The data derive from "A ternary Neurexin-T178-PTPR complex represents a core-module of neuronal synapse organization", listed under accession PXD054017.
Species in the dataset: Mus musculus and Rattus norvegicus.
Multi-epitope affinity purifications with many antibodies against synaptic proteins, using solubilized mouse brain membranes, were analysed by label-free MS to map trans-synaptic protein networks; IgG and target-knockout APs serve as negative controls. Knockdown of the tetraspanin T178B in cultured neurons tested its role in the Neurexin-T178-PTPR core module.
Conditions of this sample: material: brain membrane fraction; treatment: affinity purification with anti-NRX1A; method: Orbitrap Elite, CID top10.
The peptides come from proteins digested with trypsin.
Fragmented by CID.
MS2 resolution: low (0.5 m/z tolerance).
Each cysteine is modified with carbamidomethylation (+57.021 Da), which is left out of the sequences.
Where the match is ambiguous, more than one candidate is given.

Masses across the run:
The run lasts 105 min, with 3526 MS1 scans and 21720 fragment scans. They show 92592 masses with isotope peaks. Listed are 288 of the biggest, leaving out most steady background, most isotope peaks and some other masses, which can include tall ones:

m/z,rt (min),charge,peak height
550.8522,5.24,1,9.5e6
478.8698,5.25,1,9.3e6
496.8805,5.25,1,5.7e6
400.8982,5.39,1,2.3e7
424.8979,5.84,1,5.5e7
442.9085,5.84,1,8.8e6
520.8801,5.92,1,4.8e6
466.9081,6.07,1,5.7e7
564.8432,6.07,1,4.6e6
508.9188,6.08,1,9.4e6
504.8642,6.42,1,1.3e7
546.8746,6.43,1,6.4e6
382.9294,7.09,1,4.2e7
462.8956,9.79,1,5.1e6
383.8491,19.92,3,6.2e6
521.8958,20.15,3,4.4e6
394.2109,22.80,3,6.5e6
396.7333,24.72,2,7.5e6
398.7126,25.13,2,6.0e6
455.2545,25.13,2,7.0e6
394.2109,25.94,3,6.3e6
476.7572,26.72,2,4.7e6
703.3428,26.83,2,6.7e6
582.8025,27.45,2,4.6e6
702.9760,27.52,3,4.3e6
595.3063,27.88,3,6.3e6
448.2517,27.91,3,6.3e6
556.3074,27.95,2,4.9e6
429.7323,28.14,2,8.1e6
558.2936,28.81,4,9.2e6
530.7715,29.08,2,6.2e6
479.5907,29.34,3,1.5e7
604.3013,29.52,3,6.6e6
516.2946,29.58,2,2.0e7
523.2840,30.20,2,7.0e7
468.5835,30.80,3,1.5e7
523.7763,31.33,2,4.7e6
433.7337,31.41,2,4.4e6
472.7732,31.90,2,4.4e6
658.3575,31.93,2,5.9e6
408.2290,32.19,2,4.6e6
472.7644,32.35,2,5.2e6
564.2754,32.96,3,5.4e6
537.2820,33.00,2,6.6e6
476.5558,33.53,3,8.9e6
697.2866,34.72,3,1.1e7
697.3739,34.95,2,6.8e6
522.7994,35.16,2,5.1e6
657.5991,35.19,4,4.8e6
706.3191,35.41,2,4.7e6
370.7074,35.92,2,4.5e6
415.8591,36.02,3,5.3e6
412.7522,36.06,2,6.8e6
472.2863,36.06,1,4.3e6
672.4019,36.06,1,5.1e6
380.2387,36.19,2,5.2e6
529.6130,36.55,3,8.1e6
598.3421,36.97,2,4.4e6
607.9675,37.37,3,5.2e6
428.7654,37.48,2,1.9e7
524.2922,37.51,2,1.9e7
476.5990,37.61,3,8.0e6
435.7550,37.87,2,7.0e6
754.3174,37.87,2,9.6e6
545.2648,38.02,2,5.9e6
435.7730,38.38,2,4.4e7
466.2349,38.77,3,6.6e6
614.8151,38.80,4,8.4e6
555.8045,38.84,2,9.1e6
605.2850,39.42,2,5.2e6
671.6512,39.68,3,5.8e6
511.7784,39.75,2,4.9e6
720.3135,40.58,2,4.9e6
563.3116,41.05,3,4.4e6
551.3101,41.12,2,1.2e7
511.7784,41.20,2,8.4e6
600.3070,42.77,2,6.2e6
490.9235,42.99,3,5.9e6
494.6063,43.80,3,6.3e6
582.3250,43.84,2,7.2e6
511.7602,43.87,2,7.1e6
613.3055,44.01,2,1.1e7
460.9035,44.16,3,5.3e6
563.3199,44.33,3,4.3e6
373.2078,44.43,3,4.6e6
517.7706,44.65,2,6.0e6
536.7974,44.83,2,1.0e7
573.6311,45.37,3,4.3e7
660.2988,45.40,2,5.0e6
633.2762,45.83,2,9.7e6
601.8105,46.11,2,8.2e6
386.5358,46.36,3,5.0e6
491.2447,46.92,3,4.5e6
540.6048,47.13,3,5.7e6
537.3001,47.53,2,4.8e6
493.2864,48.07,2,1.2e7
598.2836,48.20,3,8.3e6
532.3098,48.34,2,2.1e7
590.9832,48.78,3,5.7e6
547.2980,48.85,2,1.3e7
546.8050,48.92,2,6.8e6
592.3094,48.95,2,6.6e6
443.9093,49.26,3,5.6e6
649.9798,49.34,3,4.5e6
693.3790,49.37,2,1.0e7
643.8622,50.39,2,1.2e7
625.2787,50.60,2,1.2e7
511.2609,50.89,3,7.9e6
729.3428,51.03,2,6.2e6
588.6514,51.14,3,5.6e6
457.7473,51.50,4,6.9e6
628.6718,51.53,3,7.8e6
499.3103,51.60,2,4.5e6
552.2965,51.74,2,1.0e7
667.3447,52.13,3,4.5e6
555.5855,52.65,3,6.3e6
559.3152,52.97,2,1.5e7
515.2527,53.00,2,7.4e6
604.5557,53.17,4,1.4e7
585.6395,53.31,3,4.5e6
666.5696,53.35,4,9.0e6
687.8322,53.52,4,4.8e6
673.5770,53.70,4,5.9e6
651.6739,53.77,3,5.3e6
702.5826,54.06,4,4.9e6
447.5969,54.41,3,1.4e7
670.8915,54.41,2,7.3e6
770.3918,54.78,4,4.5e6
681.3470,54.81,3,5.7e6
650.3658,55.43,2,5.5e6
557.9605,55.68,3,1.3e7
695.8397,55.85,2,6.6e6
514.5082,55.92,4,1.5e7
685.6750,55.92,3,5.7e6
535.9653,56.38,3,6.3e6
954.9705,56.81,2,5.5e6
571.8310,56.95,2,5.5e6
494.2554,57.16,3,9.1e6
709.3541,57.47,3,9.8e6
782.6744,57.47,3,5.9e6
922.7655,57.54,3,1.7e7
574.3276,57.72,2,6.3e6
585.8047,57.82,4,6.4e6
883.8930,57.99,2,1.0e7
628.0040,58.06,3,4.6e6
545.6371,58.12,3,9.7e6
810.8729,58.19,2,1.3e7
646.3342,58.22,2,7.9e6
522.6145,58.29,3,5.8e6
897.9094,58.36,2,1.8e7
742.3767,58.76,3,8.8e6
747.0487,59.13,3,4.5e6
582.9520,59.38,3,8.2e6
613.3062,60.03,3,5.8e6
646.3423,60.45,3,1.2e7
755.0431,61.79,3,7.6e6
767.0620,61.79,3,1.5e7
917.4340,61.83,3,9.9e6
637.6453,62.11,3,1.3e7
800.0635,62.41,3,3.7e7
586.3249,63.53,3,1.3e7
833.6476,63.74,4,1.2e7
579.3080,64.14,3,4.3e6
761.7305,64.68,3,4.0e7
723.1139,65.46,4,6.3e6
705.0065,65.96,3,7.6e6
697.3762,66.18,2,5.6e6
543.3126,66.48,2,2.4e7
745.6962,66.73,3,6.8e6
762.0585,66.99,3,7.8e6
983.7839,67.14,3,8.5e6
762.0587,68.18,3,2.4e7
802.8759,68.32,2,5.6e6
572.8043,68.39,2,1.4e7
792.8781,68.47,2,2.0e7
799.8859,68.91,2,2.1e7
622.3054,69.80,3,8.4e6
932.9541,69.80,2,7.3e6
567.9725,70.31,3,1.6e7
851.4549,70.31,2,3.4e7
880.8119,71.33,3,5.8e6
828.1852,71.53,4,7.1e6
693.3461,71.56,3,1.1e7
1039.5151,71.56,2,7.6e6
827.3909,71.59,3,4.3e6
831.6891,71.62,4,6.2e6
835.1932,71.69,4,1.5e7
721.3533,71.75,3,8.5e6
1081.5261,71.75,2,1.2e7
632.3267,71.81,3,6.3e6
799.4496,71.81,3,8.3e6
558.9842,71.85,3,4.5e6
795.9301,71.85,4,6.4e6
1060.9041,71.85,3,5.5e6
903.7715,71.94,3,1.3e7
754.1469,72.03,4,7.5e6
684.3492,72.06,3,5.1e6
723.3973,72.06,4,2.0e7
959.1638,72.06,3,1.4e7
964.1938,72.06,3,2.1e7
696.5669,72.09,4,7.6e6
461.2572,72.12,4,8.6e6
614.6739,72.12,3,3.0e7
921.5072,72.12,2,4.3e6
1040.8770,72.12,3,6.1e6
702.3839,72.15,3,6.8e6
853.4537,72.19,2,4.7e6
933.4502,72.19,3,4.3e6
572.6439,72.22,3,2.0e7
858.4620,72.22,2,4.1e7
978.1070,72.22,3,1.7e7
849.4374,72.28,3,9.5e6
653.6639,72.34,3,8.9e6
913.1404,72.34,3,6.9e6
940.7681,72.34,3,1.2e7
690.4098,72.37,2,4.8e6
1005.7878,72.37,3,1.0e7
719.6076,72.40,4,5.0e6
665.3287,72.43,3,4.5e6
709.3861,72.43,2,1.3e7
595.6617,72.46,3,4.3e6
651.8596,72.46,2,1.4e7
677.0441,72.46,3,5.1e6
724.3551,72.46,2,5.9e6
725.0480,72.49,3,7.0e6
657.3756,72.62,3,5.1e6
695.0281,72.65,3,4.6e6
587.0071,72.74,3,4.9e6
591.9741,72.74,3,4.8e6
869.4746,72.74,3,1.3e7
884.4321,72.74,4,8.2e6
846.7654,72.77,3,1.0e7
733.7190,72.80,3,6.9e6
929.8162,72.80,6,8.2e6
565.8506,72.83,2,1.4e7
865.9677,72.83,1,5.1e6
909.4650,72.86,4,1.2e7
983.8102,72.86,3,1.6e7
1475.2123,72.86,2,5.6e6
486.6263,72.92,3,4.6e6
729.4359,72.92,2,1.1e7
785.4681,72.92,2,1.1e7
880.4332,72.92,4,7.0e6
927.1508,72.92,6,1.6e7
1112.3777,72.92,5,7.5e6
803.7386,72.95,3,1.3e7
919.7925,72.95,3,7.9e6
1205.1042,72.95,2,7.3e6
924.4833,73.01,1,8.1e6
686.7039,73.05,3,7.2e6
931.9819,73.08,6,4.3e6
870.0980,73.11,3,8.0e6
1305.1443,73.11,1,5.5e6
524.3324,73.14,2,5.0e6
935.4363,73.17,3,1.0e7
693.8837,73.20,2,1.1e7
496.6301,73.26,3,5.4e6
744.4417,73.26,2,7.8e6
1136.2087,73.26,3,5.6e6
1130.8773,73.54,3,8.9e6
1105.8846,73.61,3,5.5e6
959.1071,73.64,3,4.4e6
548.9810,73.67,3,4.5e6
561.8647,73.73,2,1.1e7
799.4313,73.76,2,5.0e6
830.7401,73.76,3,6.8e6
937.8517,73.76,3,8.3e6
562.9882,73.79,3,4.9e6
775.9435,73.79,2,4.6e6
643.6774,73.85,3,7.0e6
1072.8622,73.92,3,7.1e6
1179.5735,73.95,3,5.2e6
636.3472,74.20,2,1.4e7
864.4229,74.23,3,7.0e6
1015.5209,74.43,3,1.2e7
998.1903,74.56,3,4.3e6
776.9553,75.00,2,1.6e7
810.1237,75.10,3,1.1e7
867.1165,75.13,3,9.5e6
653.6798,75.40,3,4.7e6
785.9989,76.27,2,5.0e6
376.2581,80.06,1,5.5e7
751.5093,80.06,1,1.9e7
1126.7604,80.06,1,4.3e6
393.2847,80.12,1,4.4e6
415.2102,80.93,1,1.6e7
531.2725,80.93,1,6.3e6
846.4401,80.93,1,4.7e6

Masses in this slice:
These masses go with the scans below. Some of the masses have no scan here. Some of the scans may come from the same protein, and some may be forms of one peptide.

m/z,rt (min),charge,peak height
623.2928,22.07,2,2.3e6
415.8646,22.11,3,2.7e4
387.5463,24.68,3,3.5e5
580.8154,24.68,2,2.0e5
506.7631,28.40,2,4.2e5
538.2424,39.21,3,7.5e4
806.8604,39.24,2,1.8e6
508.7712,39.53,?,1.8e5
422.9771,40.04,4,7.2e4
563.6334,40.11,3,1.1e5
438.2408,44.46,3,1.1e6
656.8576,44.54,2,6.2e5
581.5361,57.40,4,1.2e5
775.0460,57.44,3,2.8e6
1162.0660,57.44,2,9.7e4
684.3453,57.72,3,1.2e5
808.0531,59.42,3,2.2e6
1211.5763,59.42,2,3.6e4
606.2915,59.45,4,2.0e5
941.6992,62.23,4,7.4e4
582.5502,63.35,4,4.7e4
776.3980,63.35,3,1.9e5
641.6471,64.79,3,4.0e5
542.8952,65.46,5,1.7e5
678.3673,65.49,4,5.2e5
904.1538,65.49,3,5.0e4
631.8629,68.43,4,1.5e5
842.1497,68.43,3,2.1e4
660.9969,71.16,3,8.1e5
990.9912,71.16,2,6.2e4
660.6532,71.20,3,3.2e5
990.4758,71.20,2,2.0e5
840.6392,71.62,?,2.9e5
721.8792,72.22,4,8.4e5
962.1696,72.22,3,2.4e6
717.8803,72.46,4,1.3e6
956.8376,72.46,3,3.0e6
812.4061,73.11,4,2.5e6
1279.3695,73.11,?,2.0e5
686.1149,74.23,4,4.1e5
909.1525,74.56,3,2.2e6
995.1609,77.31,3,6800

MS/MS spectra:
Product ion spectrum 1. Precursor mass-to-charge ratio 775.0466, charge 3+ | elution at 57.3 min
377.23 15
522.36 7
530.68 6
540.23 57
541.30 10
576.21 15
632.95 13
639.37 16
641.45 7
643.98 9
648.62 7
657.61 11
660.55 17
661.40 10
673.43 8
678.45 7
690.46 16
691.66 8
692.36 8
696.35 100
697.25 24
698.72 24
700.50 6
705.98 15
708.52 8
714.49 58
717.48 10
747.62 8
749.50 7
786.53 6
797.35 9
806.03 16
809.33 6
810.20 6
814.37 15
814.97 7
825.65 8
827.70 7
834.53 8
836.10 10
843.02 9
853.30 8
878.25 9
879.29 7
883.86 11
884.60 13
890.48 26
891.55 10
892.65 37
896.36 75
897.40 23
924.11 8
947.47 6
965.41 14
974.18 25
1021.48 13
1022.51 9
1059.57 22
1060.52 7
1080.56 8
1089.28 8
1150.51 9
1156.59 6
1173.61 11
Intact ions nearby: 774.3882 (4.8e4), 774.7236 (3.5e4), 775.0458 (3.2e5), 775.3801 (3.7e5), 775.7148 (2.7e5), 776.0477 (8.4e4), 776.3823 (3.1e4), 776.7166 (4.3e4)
Assignment: VIHIINAEMENYEAGVYTEK - secure, 99%
Annotated peaks: y3 +TEK = 377.23; y4 +Y = 540.23; y5 +V = 639.37; y6 +G = 696.35; y8 +EA = 896.36; y9 +Y = 1059.57; y10 +N = 1173.61; y12(2+) +ME = 717.48; b6 = 690.46; b8 +AE = 890.48; b9 +M = 1021.48; b10 +E = 1150.51; b11(2+) +N = 632.95; b12(2+) +Y = 714.49; b14(2+) +EA = 814.37; b15(2+) +G = 843.02; b16(2+) +V = 892.65; b17(2+) +Y = 974.18; b19(2+) +TE = 1089.28; y10-NH3 = 1156.59; b6-NH3 = 673.43; y4 iso1 = 541.30; y6 iso1 = 697.25; b8 iso1 = 891.55; y8 iso1 = 897.40; b9 iso1 = 1022.51; y9 iso1 = 1060.52

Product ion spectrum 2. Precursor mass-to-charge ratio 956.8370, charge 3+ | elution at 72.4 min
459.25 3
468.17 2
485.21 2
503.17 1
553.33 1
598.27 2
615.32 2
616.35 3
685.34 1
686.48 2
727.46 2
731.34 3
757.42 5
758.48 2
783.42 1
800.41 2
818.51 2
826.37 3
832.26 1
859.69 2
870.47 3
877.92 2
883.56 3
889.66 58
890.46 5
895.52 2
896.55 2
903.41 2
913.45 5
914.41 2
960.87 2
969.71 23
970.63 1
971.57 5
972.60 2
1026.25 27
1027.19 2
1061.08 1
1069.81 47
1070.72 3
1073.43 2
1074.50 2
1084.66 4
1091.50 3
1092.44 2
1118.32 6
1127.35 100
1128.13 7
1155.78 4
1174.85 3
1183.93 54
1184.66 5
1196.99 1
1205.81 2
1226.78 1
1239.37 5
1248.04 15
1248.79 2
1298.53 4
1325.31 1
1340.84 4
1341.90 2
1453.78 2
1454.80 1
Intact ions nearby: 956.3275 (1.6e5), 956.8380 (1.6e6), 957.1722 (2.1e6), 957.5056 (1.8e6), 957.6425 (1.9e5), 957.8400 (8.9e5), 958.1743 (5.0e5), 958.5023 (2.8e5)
Assignment: MAATQIDSLCPQVINAALTLAARPQSK - secure, 99%
Annotated peaks: y4 = 459.25; y6 +AR = 686.48; y7 +A = 757.42; y8 +L = 870.47; y9 +T = 971.57; y10 +L = 1084.66; y11 +A = 1155.78; y13 +NA = 1340.84; y14 +I = 1453.78; y17(2+) +PQV = 889.66; y18(2+) +C = 969.71; y19(2+) +L = 1026.25; y20(2+) +S = 1069.81; y21(2+) +D = 1127.35; y22(2+) +I = 1183.93; y23(2+) +Q = 1248.04; b6 = 616.35; b7 +D = 731.34; b8 +S = 818.51; b10 +LC = 1091.50; b5-H2O = 485.21; b10-H2O = 1073.43; y7 iso1 = 758.48; y9 iso1 = 972.60; b10-H2O iso1 = 1074.50; b10 iso1 = 1092.44; y13 iso1 = 1341.90; y14 iso1 = 1454.80

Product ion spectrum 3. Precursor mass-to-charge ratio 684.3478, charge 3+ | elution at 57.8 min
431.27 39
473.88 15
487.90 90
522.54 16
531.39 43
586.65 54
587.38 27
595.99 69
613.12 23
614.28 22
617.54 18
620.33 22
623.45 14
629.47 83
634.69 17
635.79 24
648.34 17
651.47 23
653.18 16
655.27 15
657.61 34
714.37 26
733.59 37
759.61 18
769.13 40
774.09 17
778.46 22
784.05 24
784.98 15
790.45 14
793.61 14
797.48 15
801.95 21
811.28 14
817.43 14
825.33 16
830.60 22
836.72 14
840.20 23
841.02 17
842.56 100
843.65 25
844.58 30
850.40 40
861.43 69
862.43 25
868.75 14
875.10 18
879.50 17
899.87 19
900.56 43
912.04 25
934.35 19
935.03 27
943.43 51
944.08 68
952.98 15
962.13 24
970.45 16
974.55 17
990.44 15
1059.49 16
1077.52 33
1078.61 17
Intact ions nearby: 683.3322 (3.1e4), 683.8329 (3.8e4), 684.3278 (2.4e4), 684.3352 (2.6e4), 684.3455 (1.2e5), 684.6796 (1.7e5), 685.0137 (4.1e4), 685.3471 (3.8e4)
Assignment: KHISPVQALSEFKAM[+15.9949]DSF - secure, 99%
Annotated peaks: y6 = 714.37; y7 +F = 861.43; y8 +E = 990.44; y9 +S = 1077.52; y14(2+) = 793.61; y17(2+) +HIS = 962.13; b7 = 790.45; b9 +AL = 974.55; b9(2+) = 487.90; b10(2+) +S = 531.39; b13(2+) +EFK = 733.59; b14(2+) +A = 769.13; b15(2+) +M[+15.9949] = 842.56; b17(2+) +DS = 943.43; b17(3+) = 629.47; b10-H2O(2+) = 522.54; b8(2+) or y7(2+) = 431.27; y10(2+) or b11(2+) = 595.99; y7 iso1 = 862.43; y9 iso1 = 1078.61

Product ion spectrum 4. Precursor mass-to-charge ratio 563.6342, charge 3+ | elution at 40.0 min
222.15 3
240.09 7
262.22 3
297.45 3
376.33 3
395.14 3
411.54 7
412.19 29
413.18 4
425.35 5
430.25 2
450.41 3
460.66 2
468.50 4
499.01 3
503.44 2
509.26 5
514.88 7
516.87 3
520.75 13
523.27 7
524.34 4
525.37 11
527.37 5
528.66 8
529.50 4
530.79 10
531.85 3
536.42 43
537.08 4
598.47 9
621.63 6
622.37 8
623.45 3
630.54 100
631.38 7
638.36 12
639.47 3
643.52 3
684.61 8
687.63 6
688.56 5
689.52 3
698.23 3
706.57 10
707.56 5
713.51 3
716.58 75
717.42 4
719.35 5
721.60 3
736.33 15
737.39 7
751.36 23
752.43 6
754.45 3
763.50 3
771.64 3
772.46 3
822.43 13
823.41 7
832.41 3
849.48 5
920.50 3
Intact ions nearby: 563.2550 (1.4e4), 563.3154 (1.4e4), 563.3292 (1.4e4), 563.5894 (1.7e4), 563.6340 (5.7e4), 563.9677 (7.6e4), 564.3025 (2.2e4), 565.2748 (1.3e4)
Assignment: EKGDPLNIAIDKM[+15.9949]TK - secure, 99%
Annotated peaks: y3 +M[+15.9949]TK = 395.14; y4 +K = 523.27; y5 +D = 638.36; y6 +I = 751.36; y7 +A = 822.43; y9(2+) +NI = 525.37; y11(2+) +PL = 630.54; y13(2+) +GD = 716.58; y14(3+) +K = 520.75; b4 = 430.25; b5 +P = 527.37; b7 +LN = 754.45; b7-H2O = 736.33; b4-H2O or y7(2+) = 412.19; y5 iso1 = 639.47; b7-H2O iso1 = 737.39; y6 iso1 = 752.43; y7 iso1 = 823.41

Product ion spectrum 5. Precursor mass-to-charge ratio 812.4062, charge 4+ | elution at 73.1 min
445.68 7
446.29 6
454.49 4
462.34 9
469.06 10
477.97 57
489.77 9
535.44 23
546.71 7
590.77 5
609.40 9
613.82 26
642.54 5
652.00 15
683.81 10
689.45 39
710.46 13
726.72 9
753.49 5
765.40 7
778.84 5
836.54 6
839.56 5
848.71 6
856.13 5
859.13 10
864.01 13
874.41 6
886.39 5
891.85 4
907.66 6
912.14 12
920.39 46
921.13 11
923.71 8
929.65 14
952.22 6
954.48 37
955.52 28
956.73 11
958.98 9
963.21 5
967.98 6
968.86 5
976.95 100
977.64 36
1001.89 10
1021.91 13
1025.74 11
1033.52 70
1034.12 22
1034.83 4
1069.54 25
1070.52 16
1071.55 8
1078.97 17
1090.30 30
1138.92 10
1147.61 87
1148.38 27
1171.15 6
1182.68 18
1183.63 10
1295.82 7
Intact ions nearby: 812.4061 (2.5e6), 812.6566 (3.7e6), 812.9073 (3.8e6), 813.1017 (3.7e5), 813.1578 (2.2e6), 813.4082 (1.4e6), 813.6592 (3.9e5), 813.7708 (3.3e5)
Assignment: GHTGIGELAAALNEFDNKIILDPM[+15.9949]TFSEAR - secure, 99%
Annotated peaks: y4 = 462.34; y5 +F = 609.40; y6 +T = 710.46; y8 +PM[+15.9949] = 954.48; y8(2+) = 477.97; y9 +D = 1069.54; y9(2+) = 535.44; y10 +L = 1182.68; y11 +I = 1295.82; y17(2+) = 1021.91; y18(2+) +N = 1078.97; b8 = 765.40; b9 +A = 836.54; b10 +A = 907.66; b10(2+) = 454.49; b11(2+) +A = 489.77; b17(2+) = 856.13; b18(2+) +K = 920.39; b18(3+) = 613.82; b19(2+) +I = 976.95; b20(2+) +I = 1033.52; b20(3+) = 689.45; y8 iso1 = 955.52; y9 iso1 = 1070.52; y10 iso1 = 1183.63

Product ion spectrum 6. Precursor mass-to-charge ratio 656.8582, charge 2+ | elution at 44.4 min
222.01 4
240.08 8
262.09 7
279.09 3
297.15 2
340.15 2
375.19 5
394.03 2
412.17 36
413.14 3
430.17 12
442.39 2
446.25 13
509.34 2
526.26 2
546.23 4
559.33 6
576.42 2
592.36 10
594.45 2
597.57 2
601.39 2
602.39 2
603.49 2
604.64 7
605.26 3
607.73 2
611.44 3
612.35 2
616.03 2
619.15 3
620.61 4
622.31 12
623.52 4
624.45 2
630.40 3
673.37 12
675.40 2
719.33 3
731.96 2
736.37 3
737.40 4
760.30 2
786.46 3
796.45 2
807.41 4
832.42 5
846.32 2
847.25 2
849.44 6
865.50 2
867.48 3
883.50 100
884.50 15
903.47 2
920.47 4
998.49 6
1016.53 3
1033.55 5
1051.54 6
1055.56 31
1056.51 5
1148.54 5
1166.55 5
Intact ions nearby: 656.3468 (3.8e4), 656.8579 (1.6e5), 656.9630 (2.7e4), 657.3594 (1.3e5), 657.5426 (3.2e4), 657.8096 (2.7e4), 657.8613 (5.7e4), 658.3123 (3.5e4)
Relative to scan 4, the neutral mass is about 376.18 Da lighter. Recurring here: that scan's b4. Shifted by that mass: that scan's y5 to 262.09 (y2 here), y6 to 375.19 (y3 here), y7 to 446.25 (y4 here).
Assignment: EKGDPLNIAIDK - secure, 99%
Annotated peaks: y2 +DK = 262.09; y3 +I = 375.19; y4 +A = 446.25; y5 +I = 559.33; y6 +N = 673.37; y7 +L = 786.46; y8 +P = 883.50; y9 +D = 998.49; y10 +G = 1055.56; y11(2+) +K = 592.36; b4 = 430.17; b8 = 867.48; b10 +AI = 1051.54; b11 +D = 1166.55; y8-H2O = 865.50; b2-H2O = 240.08; b3-H2O = 297.15; b4-H2O = 412.17; b6-H2O = 622.31; b7-H2O = 736.37; b7-NH3 = 737.40; b8-H2O = 849.44; b9-H2O = 920.47; b10-H2O = 1033.55; b11-H2O = 1148.54; y8 iso1 = 884.50; y10 iso1 = 1056.51

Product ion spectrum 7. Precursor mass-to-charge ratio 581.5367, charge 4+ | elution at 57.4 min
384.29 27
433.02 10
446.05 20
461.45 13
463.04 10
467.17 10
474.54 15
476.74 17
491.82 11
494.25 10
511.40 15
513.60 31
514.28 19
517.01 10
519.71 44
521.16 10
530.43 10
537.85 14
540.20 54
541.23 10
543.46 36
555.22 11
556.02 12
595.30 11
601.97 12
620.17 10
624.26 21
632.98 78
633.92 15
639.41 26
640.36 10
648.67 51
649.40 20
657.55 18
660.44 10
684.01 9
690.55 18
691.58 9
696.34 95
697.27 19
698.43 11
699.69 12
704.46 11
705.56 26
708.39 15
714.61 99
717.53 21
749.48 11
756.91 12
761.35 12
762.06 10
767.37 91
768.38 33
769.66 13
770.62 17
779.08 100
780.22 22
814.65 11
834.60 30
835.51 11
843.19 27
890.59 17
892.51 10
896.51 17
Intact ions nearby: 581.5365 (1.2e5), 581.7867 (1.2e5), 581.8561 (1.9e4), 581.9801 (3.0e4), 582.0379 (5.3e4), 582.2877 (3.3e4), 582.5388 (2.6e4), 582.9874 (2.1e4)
Same neutral mass as scan 1, at another charge and at about the same time. The peaks in common include scan 1's b14(2+), b15(2+), b16(2+), y4, y5, y6, y8 and y12(2+).
Assignment: VIHIINAEMENYEAGVYTEK - secure, 99%
Annotated peaks: y4 = 540.20; y5 +V = 639.41; y6 +G = 696.34; y7 +A = 767.37; y8 +E = 896.51; y12(2+) = 717.53; b6 = 690.55; b7 +A = 761.35; b8 +E = 890.59; b11(2+) +MEN = 632.98; b12(2+) +Y = 714.61; b13(2+) +E = 779.08; b14(2+) +A = 814.65; b15(2+) +G = 843.19; b16(2+) +V = 892.51; y4 iso1 = 541.23; y5 iso1 = 640.36; b6 iso1 = 691.58; y6 iso1 = 697.27; y7 iso1 = 768.38

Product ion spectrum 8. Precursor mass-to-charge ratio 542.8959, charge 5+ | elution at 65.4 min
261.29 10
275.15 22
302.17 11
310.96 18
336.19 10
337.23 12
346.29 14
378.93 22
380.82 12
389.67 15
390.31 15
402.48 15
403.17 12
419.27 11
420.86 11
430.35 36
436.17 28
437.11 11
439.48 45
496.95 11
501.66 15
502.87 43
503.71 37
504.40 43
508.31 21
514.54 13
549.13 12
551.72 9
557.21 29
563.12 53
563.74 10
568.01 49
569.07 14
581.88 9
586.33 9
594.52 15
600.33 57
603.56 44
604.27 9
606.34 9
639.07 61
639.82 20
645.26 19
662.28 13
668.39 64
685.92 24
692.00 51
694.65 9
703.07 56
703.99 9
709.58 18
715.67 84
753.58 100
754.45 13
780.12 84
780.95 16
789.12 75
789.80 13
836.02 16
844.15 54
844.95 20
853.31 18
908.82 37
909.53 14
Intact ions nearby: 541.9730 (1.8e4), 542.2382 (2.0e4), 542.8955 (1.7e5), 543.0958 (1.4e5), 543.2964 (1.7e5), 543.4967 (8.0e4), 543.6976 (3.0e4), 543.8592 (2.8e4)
Assignment: KAHVLAASVEQATQNFLEKGEQIAK - secure, 99%
Annotated peaks: y12(2+) = 703.07; y13(2+) +T = 753.58; y13(3+) = 502.87; y14(2+) +A = 789.12; y15(2+) +Q = 853.31; b3 +KAH = 337.23; b4 +V = 436.17; b5(2+) +L = 275.15; b6(2+) +A = 310.96; b7(2+) +A = 346.29; b9(2+) +SV = 439.48; b11(2+) +EQ = 568.01; b12(2+) +A = 603.56; b4-NH3 = 419.27; b4 iso1 = 437.11

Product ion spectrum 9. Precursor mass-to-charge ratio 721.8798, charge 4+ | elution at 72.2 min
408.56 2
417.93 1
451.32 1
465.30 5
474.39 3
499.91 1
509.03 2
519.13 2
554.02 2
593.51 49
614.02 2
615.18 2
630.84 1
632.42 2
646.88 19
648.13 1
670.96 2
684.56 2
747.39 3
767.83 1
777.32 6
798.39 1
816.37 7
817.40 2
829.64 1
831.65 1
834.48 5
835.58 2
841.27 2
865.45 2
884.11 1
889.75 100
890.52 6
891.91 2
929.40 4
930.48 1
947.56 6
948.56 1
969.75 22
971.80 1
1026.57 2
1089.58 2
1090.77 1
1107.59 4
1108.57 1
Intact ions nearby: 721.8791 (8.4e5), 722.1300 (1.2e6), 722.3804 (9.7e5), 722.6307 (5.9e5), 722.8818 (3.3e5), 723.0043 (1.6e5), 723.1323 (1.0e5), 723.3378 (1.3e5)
Relative to scan 2, this peptide measures about 16.00 Da heavier. Shared peaks include scan 2's y17(2+) and y18(2+). Shifted by that mass: scan 2's b6 to 632.42, b7 to 747.39, b8 to 834.48, b10 to 1107.59.
Assignment: M[+15.9949]AATQIDSLCPQVINAALTLAARPQSK - secure, 99%
Annotated peaks: y15(2+) = 777.32; y17(2+) +PQ = 889.75; y17(3+) = 593.51; y18(2+) +C = 969.75; y18(3+) = 646.88; y19(3+) +L = 684.56; b6 = 632.42; b7 +D = 747.39; b8 +S = 834.48; b9 +L = 947.56; b10 +C = 1107.59; b16(2+) = 865.45; b8-H2O = 816.37; b8-H2O iso1 = 817.40; b8 iso1 = 835.58; b9 iso1 = 948.56; b10 iso1 = 1108.57

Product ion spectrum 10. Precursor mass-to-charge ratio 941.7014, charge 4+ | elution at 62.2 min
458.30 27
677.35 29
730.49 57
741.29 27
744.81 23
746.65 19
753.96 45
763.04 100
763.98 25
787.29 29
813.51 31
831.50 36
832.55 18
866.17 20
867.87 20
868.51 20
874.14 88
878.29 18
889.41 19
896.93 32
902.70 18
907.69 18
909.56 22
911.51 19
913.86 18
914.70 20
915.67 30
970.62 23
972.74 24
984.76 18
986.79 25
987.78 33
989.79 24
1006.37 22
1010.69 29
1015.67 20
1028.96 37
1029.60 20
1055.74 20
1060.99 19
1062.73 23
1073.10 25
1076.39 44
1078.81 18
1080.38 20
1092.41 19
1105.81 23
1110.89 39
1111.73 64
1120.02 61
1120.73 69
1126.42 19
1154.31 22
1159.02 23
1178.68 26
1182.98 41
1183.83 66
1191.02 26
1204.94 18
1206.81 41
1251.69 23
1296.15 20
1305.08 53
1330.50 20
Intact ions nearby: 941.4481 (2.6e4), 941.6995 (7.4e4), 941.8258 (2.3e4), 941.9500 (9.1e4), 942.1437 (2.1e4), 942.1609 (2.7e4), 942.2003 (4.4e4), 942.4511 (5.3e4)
Assignment: ASQLSTHLPTCAEGAPIGSGSSDSSM[+15.9949]LDSATSLIQAAK picked at isotope +1 - probable, 90%
Annotated peaks: y7 = 730.49; y8 +T = 831.50; y9 +A = 902.70; y18(2+) = 914.70; y20(2+) +SG = 986.79; y23(2+) +PIG = 1120.02; y25(2+) +GA = 1183.83; b15(2+) = 763.04; b17(2+) +PI = 867.87; b18(2+) +G = 896.93; b22(2+) = 1055.74; b27(2+) = 1330.50; y8 iso1 = 832.55

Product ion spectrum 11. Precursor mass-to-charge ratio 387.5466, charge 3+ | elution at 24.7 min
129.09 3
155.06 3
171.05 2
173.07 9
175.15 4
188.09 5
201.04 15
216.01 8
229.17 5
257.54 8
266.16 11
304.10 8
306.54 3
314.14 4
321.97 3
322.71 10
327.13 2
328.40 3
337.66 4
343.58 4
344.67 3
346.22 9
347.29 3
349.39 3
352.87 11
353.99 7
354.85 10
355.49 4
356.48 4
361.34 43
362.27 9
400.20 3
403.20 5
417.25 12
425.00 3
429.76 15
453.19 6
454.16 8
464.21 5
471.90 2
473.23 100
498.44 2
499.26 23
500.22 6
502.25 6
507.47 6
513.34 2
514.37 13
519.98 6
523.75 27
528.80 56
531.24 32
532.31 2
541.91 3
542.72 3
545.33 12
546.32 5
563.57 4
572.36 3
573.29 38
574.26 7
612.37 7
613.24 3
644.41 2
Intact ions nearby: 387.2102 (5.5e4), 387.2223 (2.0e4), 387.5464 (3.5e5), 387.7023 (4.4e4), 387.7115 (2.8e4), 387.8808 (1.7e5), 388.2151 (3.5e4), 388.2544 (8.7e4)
Assignment: NTSDVINAAKK - secure, 99%
Annotated peaks: y3 +AKK = 346.22; y4 +A = 417.25; y5 +N = 531.24; y5(2+) = 266.16; y6 +I = 644.41; y6(2+) = 322.71; y8(2+) +DV = 429.76; y9(2+) +S = 473.23; y10(2+) +T = 523.75; b2 +NT = 216.01; a2 = 188.09; y5 iso1 = 532.31

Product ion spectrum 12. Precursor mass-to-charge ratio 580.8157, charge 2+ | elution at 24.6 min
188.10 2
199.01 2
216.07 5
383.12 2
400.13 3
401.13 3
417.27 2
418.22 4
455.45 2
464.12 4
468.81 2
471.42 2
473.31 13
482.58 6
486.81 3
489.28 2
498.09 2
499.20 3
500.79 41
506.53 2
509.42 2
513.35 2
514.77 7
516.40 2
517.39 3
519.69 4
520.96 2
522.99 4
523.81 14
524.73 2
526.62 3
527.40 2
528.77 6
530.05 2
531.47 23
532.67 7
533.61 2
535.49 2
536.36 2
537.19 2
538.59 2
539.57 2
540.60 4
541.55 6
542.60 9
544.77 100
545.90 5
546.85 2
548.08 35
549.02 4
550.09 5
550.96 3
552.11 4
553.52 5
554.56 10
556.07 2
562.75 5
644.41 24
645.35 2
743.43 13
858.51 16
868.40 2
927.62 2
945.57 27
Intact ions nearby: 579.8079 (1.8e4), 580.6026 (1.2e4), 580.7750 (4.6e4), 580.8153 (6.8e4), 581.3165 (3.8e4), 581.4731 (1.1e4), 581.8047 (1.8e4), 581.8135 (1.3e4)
The same neutral mass as scan 11, at another charge and at about the same time. The peaks in common include scan 11's b2, y4, y5, y6, y9(2+) and y10(2+).
Assignment: NTSDVINAAKK - secure, 99%
Annotated peaks: y4 = 417.27; y5 +N = 531.47; y6 +I = 644.41; y7 +V = 743.43; y8 +D = 858.51; y9 +S = 945.57; y9(2+) = 473.31; y10(2+) +T = 523.81; b2 +NT = 216.07; b4 +SD = 418.22; b4-H2O = 400.13; b5-H2O = 499.20; a2 = 188.10; y6 iso1 = 645.35

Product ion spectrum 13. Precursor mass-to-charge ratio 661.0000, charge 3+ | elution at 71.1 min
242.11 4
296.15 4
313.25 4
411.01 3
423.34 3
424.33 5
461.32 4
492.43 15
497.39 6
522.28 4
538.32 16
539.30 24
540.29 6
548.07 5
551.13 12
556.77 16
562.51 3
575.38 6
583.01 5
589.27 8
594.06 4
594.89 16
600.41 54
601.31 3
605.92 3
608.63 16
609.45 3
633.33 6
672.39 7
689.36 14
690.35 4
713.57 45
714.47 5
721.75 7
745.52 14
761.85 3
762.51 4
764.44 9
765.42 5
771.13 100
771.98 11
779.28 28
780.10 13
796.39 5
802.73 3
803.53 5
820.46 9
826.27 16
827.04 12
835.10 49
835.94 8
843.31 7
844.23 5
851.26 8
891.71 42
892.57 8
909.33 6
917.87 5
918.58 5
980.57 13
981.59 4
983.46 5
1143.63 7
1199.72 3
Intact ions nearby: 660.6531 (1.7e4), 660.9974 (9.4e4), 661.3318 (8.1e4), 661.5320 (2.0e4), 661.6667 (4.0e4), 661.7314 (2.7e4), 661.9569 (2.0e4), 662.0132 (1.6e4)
Assignment: QALQDLLSEYMNNTGRK - secure, 99%
Annotated peaks: y4 = 461.32; y5 +N = 575.38; y6 +N = 689.36; y7 +M = 820.46; y8 +Y = 983.46; y8(2+) = 492.43; y9(2+) +E = 556.77; y10 +S = 1199.72; y10(2+) = 600.41; y12(2+) +LL = 713.57; y13(2+) +D = 771.13; y14(2+) +Q = 835.10; y15(2+) +L = 891.71; y15(3+) = 594.89; b3 +QAL = 313.25; y6-NH3 = 672.39; b3-NH3 = 296.15; b5-H2O = 538.32; b5-NH3 = 539.30; b7-H2O = 764.44; b9-H2O = 980.57; b5-NH3 iso1 = 540.29; y6 iso1 = 690.35; b9-H2O iso1 = 981.59

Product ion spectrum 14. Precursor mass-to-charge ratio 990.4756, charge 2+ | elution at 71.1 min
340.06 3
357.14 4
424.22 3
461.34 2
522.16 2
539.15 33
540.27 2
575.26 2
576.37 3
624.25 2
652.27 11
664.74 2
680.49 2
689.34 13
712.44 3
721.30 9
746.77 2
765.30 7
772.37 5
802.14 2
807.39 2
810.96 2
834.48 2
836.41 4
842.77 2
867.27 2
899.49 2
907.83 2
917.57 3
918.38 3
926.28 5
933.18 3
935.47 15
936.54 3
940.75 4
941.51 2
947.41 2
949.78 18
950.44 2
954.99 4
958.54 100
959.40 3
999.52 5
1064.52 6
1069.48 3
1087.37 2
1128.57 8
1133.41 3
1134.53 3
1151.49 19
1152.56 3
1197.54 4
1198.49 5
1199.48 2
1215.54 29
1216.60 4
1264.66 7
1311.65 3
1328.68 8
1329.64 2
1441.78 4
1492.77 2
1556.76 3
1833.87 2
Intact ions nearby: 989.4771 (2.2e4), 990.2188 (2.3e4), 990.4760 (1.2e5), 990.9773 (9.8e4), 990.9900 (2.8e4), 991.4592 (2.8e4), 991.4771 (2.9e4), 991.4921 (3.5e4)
Against scan 13, the neutral mass is about 1.04 Da lighter. Shared peaks include scan 13's y4, y5 and y6.
Assignment: [-17.0265]-QALQDLLSEYM[+15.9949]NNTGRK - secure, 99%
Annotated peaks: y4 = 461.34; y5 +N = 575.26; y6 +N = 689.34; y7 +M[+15.9949] = 836.41; y8 +Y = 999.52; y9 +E = 1128.57; y10 +S = 1215.54; y11 +L = 1328.68; y12 +L = 1441.78; y12(2+) = 721.30; y13 +D = 1556.76; y15(2+) +LQ = 899.49; b4 = 424.22; b5 +D = 539.15; b6 +L = 652.27; b7 +L = 765.30; b16 = 1833.87; y10-H2O = 1197.54; y10-NH3 = 1198.49; y11-NH3 = 1311.65; b5-NH3 = 522.16; b8-H2O = 834.48; a6 = 624.25; b5 iso1 = 540.27; y10-NH3 iso1 = 1199.48; y10 iso1 = 1216.60; y11 iso1 = 1329.64

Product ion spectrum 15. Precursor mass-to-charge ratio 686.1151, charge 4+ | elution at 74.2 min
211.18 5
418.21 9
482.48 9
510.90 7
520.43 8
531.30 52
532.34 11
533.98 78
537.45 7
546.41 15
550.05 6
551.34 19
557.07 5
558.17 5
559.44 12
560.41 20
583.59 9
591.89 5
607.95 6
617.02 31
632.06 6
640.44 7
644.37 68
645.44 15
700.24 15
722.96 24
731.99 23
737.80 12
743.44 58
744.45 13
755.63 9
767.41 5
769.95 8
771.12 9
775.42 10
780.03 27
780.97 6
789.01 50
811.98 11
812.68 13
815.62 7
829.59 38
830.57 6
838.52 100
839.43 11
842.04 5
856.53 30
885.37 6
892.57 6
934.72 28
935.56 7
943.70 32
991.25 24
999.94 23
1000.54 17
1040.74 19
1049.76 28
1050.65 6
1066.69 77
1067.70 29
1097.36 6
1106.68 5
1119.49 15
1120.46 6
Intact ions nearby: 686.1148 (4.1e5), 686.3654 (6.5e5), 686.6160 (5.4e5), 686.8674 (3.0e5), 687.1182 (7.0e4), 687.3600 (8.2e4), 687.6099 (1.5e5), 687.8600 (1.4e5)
Assignment: AVM[+15.9949]DHISDSFLETNVPLLVLIEAAK - secure, 99%
Annotated peaks: y4 = 418.21; y5 +I = 531.30; y6 +L = 644.37; y7 +V = 743.44; y8 +L = 856.53; y10 +PL = 1066.69; y10(2+) = 533.98; y11(2+) +V = 583.59; y12(2+) +N = 640.44; y14(2+) +ET = 755.63; y15(2+) +L = 811.98; b8 = 885.37; b10 +SF = 1119.49; b10(2+) = 560.41; b11(2+) +L = 617.02; b13(2+) +ET = 731.99; b14(2+) +N = 789.01; b15(2+) +V = 838.52; b17(2+) +PL = 943.70; b18(2+) +L = 999.94; b19(2+) +V = 1049.76; b13-H2O(2+) = 722.96; b14-H2O(2+) = 780.03; b15-H2O(2+) = 829.59; b19-H2O(2+) = 1040.74; y5 iso1 = 532.34; y6 iso1 = 645.44; y7 iso1 = 744.45; y10 iso1 = 1067.70; b10 iso1 = 1120.46

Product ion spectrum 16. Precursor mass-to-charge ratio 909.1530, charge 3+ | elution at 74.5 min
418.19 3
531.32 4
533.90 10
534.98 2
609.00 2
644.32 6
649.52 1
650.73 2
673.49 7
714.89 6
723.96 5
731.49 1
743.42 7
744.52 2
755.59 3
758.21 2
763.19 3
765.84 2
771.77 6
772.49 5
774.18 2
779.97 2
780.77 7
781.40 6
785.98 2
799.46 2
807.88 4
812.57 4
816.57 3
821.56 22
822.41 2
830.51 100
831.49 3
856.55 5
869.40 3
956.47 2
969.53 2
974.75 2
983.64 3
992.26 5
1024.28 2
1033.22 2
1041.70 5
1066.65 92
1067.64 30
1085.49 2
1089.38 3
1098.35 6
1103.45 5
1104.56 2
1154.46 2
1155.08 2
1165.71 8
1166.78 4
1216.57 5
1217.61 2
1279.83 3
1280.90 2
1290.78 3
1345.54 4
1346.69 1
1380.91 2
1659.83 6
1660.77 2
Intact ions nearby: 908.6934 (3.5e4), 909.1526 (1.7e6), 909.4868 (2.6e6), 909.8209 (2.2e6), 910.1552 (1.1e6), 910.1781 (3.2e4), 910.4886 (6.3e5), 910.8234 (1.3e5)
Against scan 15, this peptide measures about 15.99 Da lighter. The peaks in common include that scan's y4, y5, y6, y7, y8, y10, y10(2+) and y14(2+). Shifted by that mass, divided by the ion's charge: that scan's b8 to 869.40, b10 to 1103.45, b13(2+) to 723.96, b14(2+) to 780.77, b15(2+) to 830.51.
Assignment: AVMDHISDSFLETNVPLLVLIEAAK - secure, 99%
Annotated peaks: y4 = 418.19; y5 +I = 531.32; y6 +L = 644.32; y7 +V = 743.42; y8 +L = 856.55; y10 +PL = 1066.65; y10(2+) = 533.90; y11 +V = 1165.71; y12 +N = 1279.83; y14(2+) +ET = 755.59; b8 = 869.40; b10 +SF = 1103.45; b11 +L = 1216.57; b12 +E = 1345.54; b12(2+) = 673.49; b13(2+) +T = 723.96; b14(2+) +N = 780.77; b15 +V = 1659.83; b15(2+) = 830.51; b19(2+) = 1041.70; b13-H2O(2+) = 714.89; b14-H2O(2+) = 771.77; b15-H2O(2+) = 821.56; y7 iso1 = 744.52; y10 iso1 = 1067.64; b10 iso1 = 1104.56; y11 iso1 = 1166.78; b11 iso1 = 1217.61; y12 iso1 = 1280.90; b12 iso1 = 1346.69; b15 iso1 = 1660.77

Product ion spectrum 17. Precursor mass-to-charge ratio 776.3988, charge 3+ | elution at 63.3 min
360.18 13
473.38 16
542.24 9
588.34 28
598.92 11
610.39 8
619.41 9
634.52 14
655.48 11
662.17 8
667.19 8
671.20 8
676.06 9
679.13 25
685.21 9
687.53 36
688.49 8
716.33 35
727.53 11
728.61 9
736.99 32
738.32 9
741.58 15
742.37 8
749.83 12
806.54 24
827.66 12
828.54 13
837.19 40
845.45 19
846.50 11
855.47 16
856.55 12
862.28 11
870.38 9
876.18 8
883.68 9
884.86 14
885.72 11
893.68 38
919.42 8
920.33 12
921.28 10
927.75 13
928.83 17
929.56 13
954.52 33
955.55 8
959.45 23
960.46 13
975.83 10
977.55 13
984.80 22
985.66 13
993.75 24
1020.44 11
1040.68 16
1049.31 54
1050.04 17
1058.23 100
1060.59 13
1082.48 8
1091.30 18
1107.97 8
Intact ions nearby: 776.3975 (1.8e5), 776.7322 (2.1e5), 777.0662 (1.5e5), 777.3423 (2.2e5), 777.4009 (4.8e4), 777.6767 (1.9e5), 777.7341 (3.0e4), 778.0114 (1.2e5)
Assignment: IVEEALEAVKNATNEQDLANR - secure, 99%
Annotated peaks: y3 +ANR = 360.18; y4 +L = 473.38; y5 +D = 588.34; y6 +Q = 716.33; y7 +E = 845.45; y8 +N = 959.45; y9 +T = 1060.59; y12(2+) +KNA = 687.53; y13(2+) +V = 736.99; y15(2+) +EA = 837.19; y16(2+) +L = 893.68; y18(2+) +EA = 993.75; y19(2+) +E = 1058.23; y20(2+) +V = 1107.97; b6 = 655.48; b8 +EA = 855.47; b9 +V = 954.52; b11(2+) +KN = 598.92; b12(2+) +A = 634.52; b15(2+) +TNE = 806.54; b16(2+) +Q = 870.38; b13-H2O(2+) = 676.06; b5 or b10(2+) = 542.24; b18(2+) or y18-H2O(2+) = 984.80; y7 iso1 = 846.50; b9 iso1 = 955.55; y8 iso1 = 960.46

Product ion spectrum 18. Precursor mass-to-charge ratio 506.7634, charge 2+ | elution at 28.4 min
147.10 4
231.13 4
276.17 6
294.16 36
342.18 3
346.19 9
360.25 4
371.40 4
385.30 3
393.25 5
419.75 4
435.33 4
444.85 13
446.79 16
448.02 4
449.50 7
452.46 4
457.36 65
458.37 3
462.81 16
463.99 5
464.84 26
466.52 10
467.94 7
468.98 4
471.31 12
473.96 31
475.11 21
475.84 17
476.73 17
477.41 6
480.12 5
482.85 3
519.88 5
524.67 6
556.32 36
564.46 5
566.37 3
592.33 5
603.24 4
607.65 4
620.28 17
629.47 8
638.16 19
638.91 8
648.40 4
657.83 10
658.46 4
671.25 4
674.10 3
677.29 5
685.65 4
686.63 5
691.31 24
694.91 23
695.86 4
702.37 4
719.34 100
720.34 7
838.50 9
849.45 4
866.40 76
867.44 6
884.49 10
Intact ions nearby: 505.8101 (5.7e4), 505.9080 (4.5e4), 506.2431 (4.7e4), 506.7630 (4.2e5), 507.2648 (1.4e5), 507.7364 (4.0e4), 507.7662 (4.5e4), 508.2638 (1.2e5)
Assignment: ANRDYVFK - secure, 99%
Annotated peaks: y1 +K = 147.10; y2 +F = 294.16; y3 +V = 393.25; y4 +Y = 556.32; y5 +D = 671.25; y7(2+) +NR = 471.31; b3 +ANR = 342.18; b4 +D = 457.36; b5 +Y = 620.28; b6 +V = 719.34; b7 +F = 866.40; y2-H2O = 276.17; b5-NH3 = 603.24; b6-NH3 = 702.37; b7-NH3 = 849.45; a5 = 592.33; a6 = 691.31; b4 iso1 = 458.37; b6 iso1 = 720.34; b7 iso1 = 867.44

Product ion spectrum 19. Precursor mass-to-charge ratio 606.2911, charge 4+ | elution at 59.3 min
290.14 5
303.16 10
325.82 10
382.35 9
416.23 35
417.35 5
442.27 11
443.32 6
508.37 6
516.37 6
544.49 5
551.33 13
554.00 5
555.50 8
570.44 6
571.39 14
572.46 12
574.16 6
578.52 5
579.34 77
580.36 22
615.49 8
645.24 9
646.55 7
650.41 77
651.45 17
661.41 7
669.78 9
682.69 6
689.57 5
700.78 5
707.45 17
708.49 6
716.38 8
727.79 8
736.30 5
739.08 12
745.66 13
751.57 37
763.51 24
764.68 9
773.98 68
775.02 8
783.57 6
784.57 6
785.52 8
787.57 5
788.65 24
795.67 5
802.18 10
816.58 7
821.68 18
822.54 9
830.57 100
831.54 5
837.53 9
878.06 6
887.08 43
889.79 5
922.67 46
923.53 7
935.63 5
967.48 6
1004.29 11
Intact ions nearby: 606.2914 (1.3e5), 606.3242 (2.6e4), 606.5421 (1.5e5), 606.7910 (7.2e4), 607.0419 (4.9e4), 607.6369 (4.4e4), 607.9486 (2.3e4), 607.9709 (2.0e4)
Assignment: AVADQCPDSACKQDLLAYLQR - secure, 99%
Annotated peaks: y2 +QR = 303.16; y3 +L = 416.23; y4 +Y = 579.34; y4(2+) = 290.14; y5 +A = 650.41; y5(2+) = 325.82; y6 +L = 763.51; y6(2+) = 382.35; y13(2+) = 783.57; y18(3+) = 727.79; y19(3+) +A = 751.57; b6 = 645.24; b10(2+) = 508.37; b13(2+) +CKQ = 716.38; b14(2+) +D = 773.98; b15(2+) +L = 830.57; b16(2+) +L = 887.08; b17(2+) +A = 922.67; b18(2+) +Y = 1004.29; y10-H2O(2+) = 615.49; b13-H2O(2+) = 707.45; y3 iso1 = 417.35; y4 iso1 = 580.36; y5 iso1 = 651.45; y6 iso1 = 764.68

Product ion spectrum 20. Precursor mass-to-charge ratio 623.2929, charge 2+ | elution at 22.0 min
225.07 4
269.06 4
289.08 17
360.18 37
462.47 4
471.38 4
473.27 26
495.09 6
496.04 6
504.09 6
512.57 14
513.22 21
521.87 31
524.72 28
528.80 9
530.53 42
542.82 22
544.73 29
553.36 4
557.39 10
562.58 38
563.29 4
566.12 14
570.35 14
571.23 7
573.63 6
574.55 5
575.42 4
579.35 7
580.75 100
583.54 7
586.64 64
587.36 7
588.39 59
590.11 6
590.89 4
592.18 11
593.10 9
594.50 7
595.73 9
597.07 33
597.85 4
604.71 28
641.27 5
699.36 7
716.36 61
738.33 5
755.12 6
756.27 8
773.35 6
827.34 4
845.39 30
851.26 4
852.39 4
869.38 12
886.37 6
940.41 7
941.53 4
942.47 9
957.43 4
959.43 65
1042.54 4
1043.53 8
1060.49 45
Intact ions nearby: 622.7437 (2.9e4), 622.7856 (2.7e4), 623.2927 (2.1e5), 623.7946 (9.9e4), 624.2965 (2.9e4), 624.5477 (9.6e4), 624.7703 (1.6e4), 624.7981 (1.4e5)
Relative to scan 17, this peptide measures about 1081.60 Da lighter. The peaks in common include that scan's y3, y4, y5, y6, y7, y8 and y9.
Assignment: NATNEQDLANR - secure, 99%
Annotated peaks: y2 +NR = 289.08; y3 +A = 360.18; y4 +L = 473.27; y5 +D = 588.39; y6 +Q = 716.36; y7 +E = 845.39; y8 +N = 959.43; y9 +T = 1060.49; y10(2+) +A = 566.12; b7 = 773.35; b8 +L = 886.37; b9 +A = 957.43; y5-H2O = 570.35; y6-NH3 = 699.36; y7-H2O = 827.34; y8-NH3 = 942.47; y9-H2O = 1042.54; y10-H2O(2+) = 557.39; b3-H2O = 269.06; b5-NH3 = 513.22; b6-NH3 = 641.27; b7-NH3 = 756.27; b8-NH3 = 869.38; b9-NH3 = 940.41

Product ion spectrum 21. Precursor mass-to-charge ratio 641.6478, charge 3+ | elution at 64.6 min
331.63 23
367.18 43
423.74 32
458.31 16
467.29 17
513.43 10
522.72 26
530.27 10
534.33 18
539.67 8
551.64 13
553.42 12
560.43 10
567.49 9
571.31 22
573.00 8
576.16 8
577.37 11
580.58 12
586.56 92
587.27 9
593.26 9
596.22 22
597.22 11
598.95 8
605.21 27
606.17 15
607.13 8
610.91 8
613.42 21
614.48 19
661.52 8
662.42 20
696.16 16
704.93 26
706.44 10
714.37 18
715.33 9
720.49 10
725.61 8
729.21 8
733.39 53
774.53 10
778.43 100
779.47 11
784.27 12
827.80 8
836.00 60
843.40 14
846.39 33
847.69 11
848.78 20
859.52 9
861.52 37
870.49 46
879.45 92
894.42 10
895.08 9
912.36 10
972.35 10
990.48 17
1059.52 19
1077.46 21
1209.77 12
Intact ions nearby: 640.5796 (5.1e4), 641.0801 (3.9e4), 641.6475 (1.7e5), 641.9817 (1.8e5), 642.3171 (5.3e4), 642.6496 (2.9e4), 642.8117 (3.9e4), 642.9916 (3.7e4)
Relative to scan 3, the neutral mass is about 128.10 Da lighter. Recurring here: that scan's y6, y7, y8 and y9. Shifted by that mass, divided by the ion's charge: that scan's b7 to 662.42 (b6 here), b9 to 846.39 (b8 here), b9(2+) to 423.74 (b8(2+) here), b10(2+) to 467.29 (b9(2+) here), b14(2+) to 704.93 (b13(2+) here).
Assignment: HISPVQALSEFKAM[+15.9949]DSF - secure, 99%
Annotated peaks: y6 = 714.37; y7 +F = 861.52; y8 +E = 990.48; y9 +S = 1077.46; y9(2+) = 539.67; b5 = 534.33; b6 +Q = 662.42; b7 +A = 733.39; b7(2+) = 367.18; b8 +L = 846.39; b8(2+) = 423.74; b9(2+) +S = 467.29; b11 +EF = 1209.77; b13(2+) +KA = 704.93; b14(2+) +M[+15.9949] = 778.43; b15(2+) +D = 836.00; b16(2+) +S = 879.45; y7-H2O = 843.40; y9-H2O = 1059.52; b9-H2O(2+) = 458.31; b16-H2O(2+) = 870.49; y6 iso1 = 715.33

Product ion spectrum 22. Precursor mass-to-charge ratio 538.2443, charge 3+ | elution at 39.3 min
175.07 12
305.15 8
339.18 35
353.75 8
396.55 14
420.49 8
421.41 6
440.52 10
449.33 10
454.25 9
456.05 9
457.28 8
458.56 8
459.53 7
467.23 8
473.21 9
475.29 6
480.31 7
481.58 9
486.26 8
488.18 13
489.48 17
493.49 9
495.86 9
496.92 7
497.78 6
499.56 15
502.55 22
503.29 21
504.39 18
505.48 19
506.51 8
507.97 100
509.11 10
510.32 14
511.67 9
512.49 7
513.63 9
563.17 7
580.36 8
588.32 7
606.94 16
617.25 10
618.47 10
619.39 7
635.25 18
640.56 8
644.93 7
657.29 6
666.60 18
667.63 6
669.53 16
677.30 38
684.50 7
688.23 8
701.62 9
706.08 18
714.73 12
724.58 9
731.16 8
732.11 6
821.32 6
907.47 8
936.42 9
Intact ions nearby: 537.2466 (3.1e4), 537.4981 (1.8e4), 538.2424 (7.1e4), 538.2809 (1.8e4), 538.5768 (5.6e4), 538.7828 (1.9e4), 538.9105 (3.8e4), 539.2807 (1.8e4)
Assignment: IASSEFADDPCSSVK - secure, 99%
Annotated peaks: y5 = 580.36; y6 +P = 677.30; y6(2+) = 339.18; y7(2+) +D = 396.55; y8 +D = 907.47; y8(2+) = 454.25; y13(2+) = 714.73; b5 = 488.18; b6 +F = 635.25; b7(2+) +A = 353.75; b8 +D = 821.32; b9 +D = 936.42; b13(2+) = 684.50; b6-H2O = 617.25; b7-H2O = 688.23; b10-H2O(2+) = 507.97; b11-H2O(2+) = 588.32

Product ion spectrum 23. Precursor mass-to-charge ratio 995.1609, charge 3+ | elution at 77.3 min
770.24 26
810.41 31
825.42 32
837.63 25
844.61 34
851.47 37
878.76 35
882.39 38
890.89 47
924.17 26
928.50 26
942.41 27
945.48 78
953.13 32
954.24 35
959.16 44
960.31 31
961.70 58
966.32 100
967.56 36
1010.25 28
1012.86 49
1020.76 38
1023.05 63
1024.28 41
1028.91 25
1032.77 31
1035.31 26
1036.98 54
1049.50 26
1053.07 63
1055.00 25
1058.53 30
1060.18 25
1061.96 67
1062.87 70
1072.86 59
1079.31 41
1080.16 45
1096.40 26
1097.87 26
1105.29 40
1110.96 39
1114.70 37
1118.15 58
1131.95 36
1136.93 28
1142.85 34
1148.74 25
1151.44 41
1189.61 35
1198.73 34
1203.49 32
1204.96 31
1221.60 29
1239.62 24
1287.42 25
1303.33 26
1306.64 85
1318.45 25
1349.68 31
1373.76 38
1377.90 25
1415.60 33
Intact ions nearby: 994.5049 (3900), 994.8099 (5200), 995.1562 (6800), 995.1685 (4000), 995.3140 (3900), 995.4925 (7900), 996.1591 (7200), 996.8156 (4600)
Assignment: no peptide assigned

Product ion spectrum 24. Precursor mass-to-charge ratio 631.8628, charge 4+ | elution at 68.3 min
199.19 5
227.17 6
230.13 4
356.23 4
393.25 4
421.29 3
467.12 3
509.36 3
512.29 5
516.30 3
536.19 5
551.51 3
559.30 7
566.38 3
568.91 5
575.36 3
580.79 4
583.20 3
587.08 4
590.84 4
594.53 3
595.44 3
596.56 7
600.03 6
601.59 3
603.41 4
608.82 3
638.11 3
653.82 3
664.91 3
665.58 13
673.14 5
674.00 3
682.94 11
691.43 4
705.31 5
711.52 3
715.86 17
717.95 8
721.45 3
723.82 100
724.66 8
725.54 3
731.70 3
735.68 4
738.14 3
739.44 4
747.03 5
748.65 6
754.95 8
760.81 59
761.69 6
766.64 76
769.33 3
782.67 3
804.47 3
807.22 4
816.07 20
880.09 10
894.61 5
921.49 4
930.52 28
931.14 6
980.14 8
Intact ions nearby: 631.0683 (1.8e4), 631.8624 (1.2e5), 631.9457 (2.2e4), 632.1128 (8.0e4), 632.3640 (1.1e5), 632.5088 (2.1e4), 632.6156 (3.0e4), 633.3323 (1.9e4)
Assignment: LLEPLVTQVTTLVNTSNKGPSGKK - secure, 99%
Annotated peaks: y5 = 516.30; y14(2+) = 715.86; y16(2+) +VT = 816.07; y17(2+) +Q = 880.09; y18(2+) +T = 930.52; y19(2+) +V = 980.14; y21(3+) +PL = 723.82; b2 +LL = 227.17; b3 +E = 356.23; b5 +PL = 566.38; b8 +VTQ = 894.61; y21-H2O(3+) = 717.95; b6 or y13(2+) = 665.58; b7 or y15(2+) = 766.64

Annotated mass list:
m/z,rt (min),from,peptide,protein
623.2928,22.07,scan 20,NATNEQDLANR,Ctnna2
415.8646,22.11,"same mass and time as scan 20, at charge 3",NATNEQDLANR,Ctnna2
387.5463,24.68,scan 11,NTSDVINAAKK,Ctnna2
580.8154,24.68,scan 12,NTSDVINAAKK,Ctnna2
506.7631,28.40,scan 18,ANRDYVFK,Ctnna2
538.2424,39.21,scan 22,IASSEFADDPCSSVK,Ctnna2
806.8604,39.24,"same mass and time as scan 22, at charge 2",IASSEFADDPCSSVK,Ctnna2
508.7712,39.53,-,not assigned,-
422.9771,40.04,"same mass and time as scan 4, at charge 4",EKGDPLNIAIDKM[+15.9949]TK,Ctnna2
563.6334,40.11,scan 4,EKGDPLNIAIDKM[+15.9949]TK,Ctnna2
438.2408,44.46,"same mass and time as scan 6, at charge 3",EKGDPLNIAIDK,Ctnna2
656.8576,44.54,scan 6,EKGDPLNIAIDK,Ctnna2
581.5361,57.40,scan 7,VIHIINAEMENYEAGVYTEK,Ctnna2
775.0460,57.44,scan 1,VIHIINAEMENYEAGVYTEK,Ctnna2
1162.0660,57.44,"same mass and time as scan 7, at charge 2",VIHIINAEMENYEAGVYTEK,Ctnna2
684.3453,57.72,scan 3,KHISPVQALSEFKAM[+15.9949]DSF,Ctnna2
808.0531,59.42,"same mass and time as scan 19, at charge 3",AVADQCPDSACKQDLLAYLQR,Ctnna2
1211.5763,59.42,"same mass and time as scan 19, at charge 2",AVADQCPDSACKQDLLAYLQR,Ctnna2
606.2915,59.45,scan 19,AVADQCPDSACKQDLLAYLQR,Ctnna2
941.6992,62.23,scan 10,ASQLSTHLPTCAEGAPIGSGSSDSSM[+15.9949]LDSATSLIQAAK picked at isotope +1,Ctnna2
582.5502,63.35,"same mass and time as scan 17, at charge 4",IVEEALEAVKNATNEQDLANR,Ctnna2
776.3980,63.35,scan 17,IVEEALEAVKNATNEQDLANR,Ctnna2
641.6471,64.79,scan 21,HISPVQALSEFKAM[+15.9949]DSF,Ctnna2
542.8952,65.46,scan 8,KAHVLAASVEQATQNFLEKGEQIAK,Ctnna2
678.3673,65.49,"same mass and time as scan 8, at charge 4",KAHVLAASVEQATQNFLEKGEQIAK,Ctnna2
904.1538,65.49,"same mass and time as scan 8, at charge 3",KAHVLAASVEQATQNFLEKGEQIAK,Ctnna2
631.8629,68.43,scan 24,LLEPLVTQVTTLVNTSNKGPSGKK,Ctnna2
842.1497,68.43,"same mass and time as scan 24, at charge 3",LLEPLVTQVTTLVNTSNKGPSGKK,Ctnna2
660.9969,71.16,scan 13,QALQDLLSEYMNNTGRK,Ctnna2
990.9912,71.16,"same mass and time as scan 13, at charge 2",QALQDLLSEYMNNTGRK,Ctnna2
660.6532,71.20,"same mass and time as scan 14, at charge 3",[-17.0265]-QALQDLLSEYM[+15.9949]NNTGRK,Ctnna2
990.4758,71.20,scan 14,[-17.0265]-QALQDLLSEYM[+15.9949]NNTGRK,Ctnna2
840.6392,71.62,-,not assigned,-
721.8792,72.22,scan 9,M[+15.9949]AATQIDSLCPQVINAALTLAARPQSK,Ctnna2
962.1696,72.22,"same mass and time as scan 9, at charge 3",M[+15.9949]AATQIDSLCPQVINAALTLAARPQSK,Ctnna2
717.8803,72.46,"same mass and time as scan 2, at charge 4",MAATQIDSLCPQVINAALTLAARPQSK,Ctnna2
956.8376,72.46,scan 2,MAATQIDSLCPQVINAALTLAARPQSK,Ctnna2
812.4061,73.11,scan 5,GHTGIGELAAALNEFDNKIILDPM[+15.9949]TFSEAR,Ctnna2
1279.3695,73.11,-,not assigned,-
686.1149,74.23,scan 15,AVM[+15.9949]DHISDSFLETNVPLLVLIEAAK,Ctnna2
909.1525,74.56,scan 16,AVMDHISDSFLETNVPLLVLIEAAK,Ctnna2
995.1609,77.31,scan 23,not assigned,-

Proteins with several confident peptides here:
- Scans 1, 2, 3, 4, 5, 6, 7, 8, 9, 10, 11, 12, 13, 14, 15, 16, 17, 18, 19, 20, 21, 22 and 24: 18 peptides of Catenin alpha-2 (Ctnna2, Q61301). These scans cover residues 27-50, 56-80, 105-119, 155-175, 238-245, 269-298, 340-371, 383-407, 450-476, 550-569, 737-747, 761-781, 833-870 and 936-953 of its 953 residues.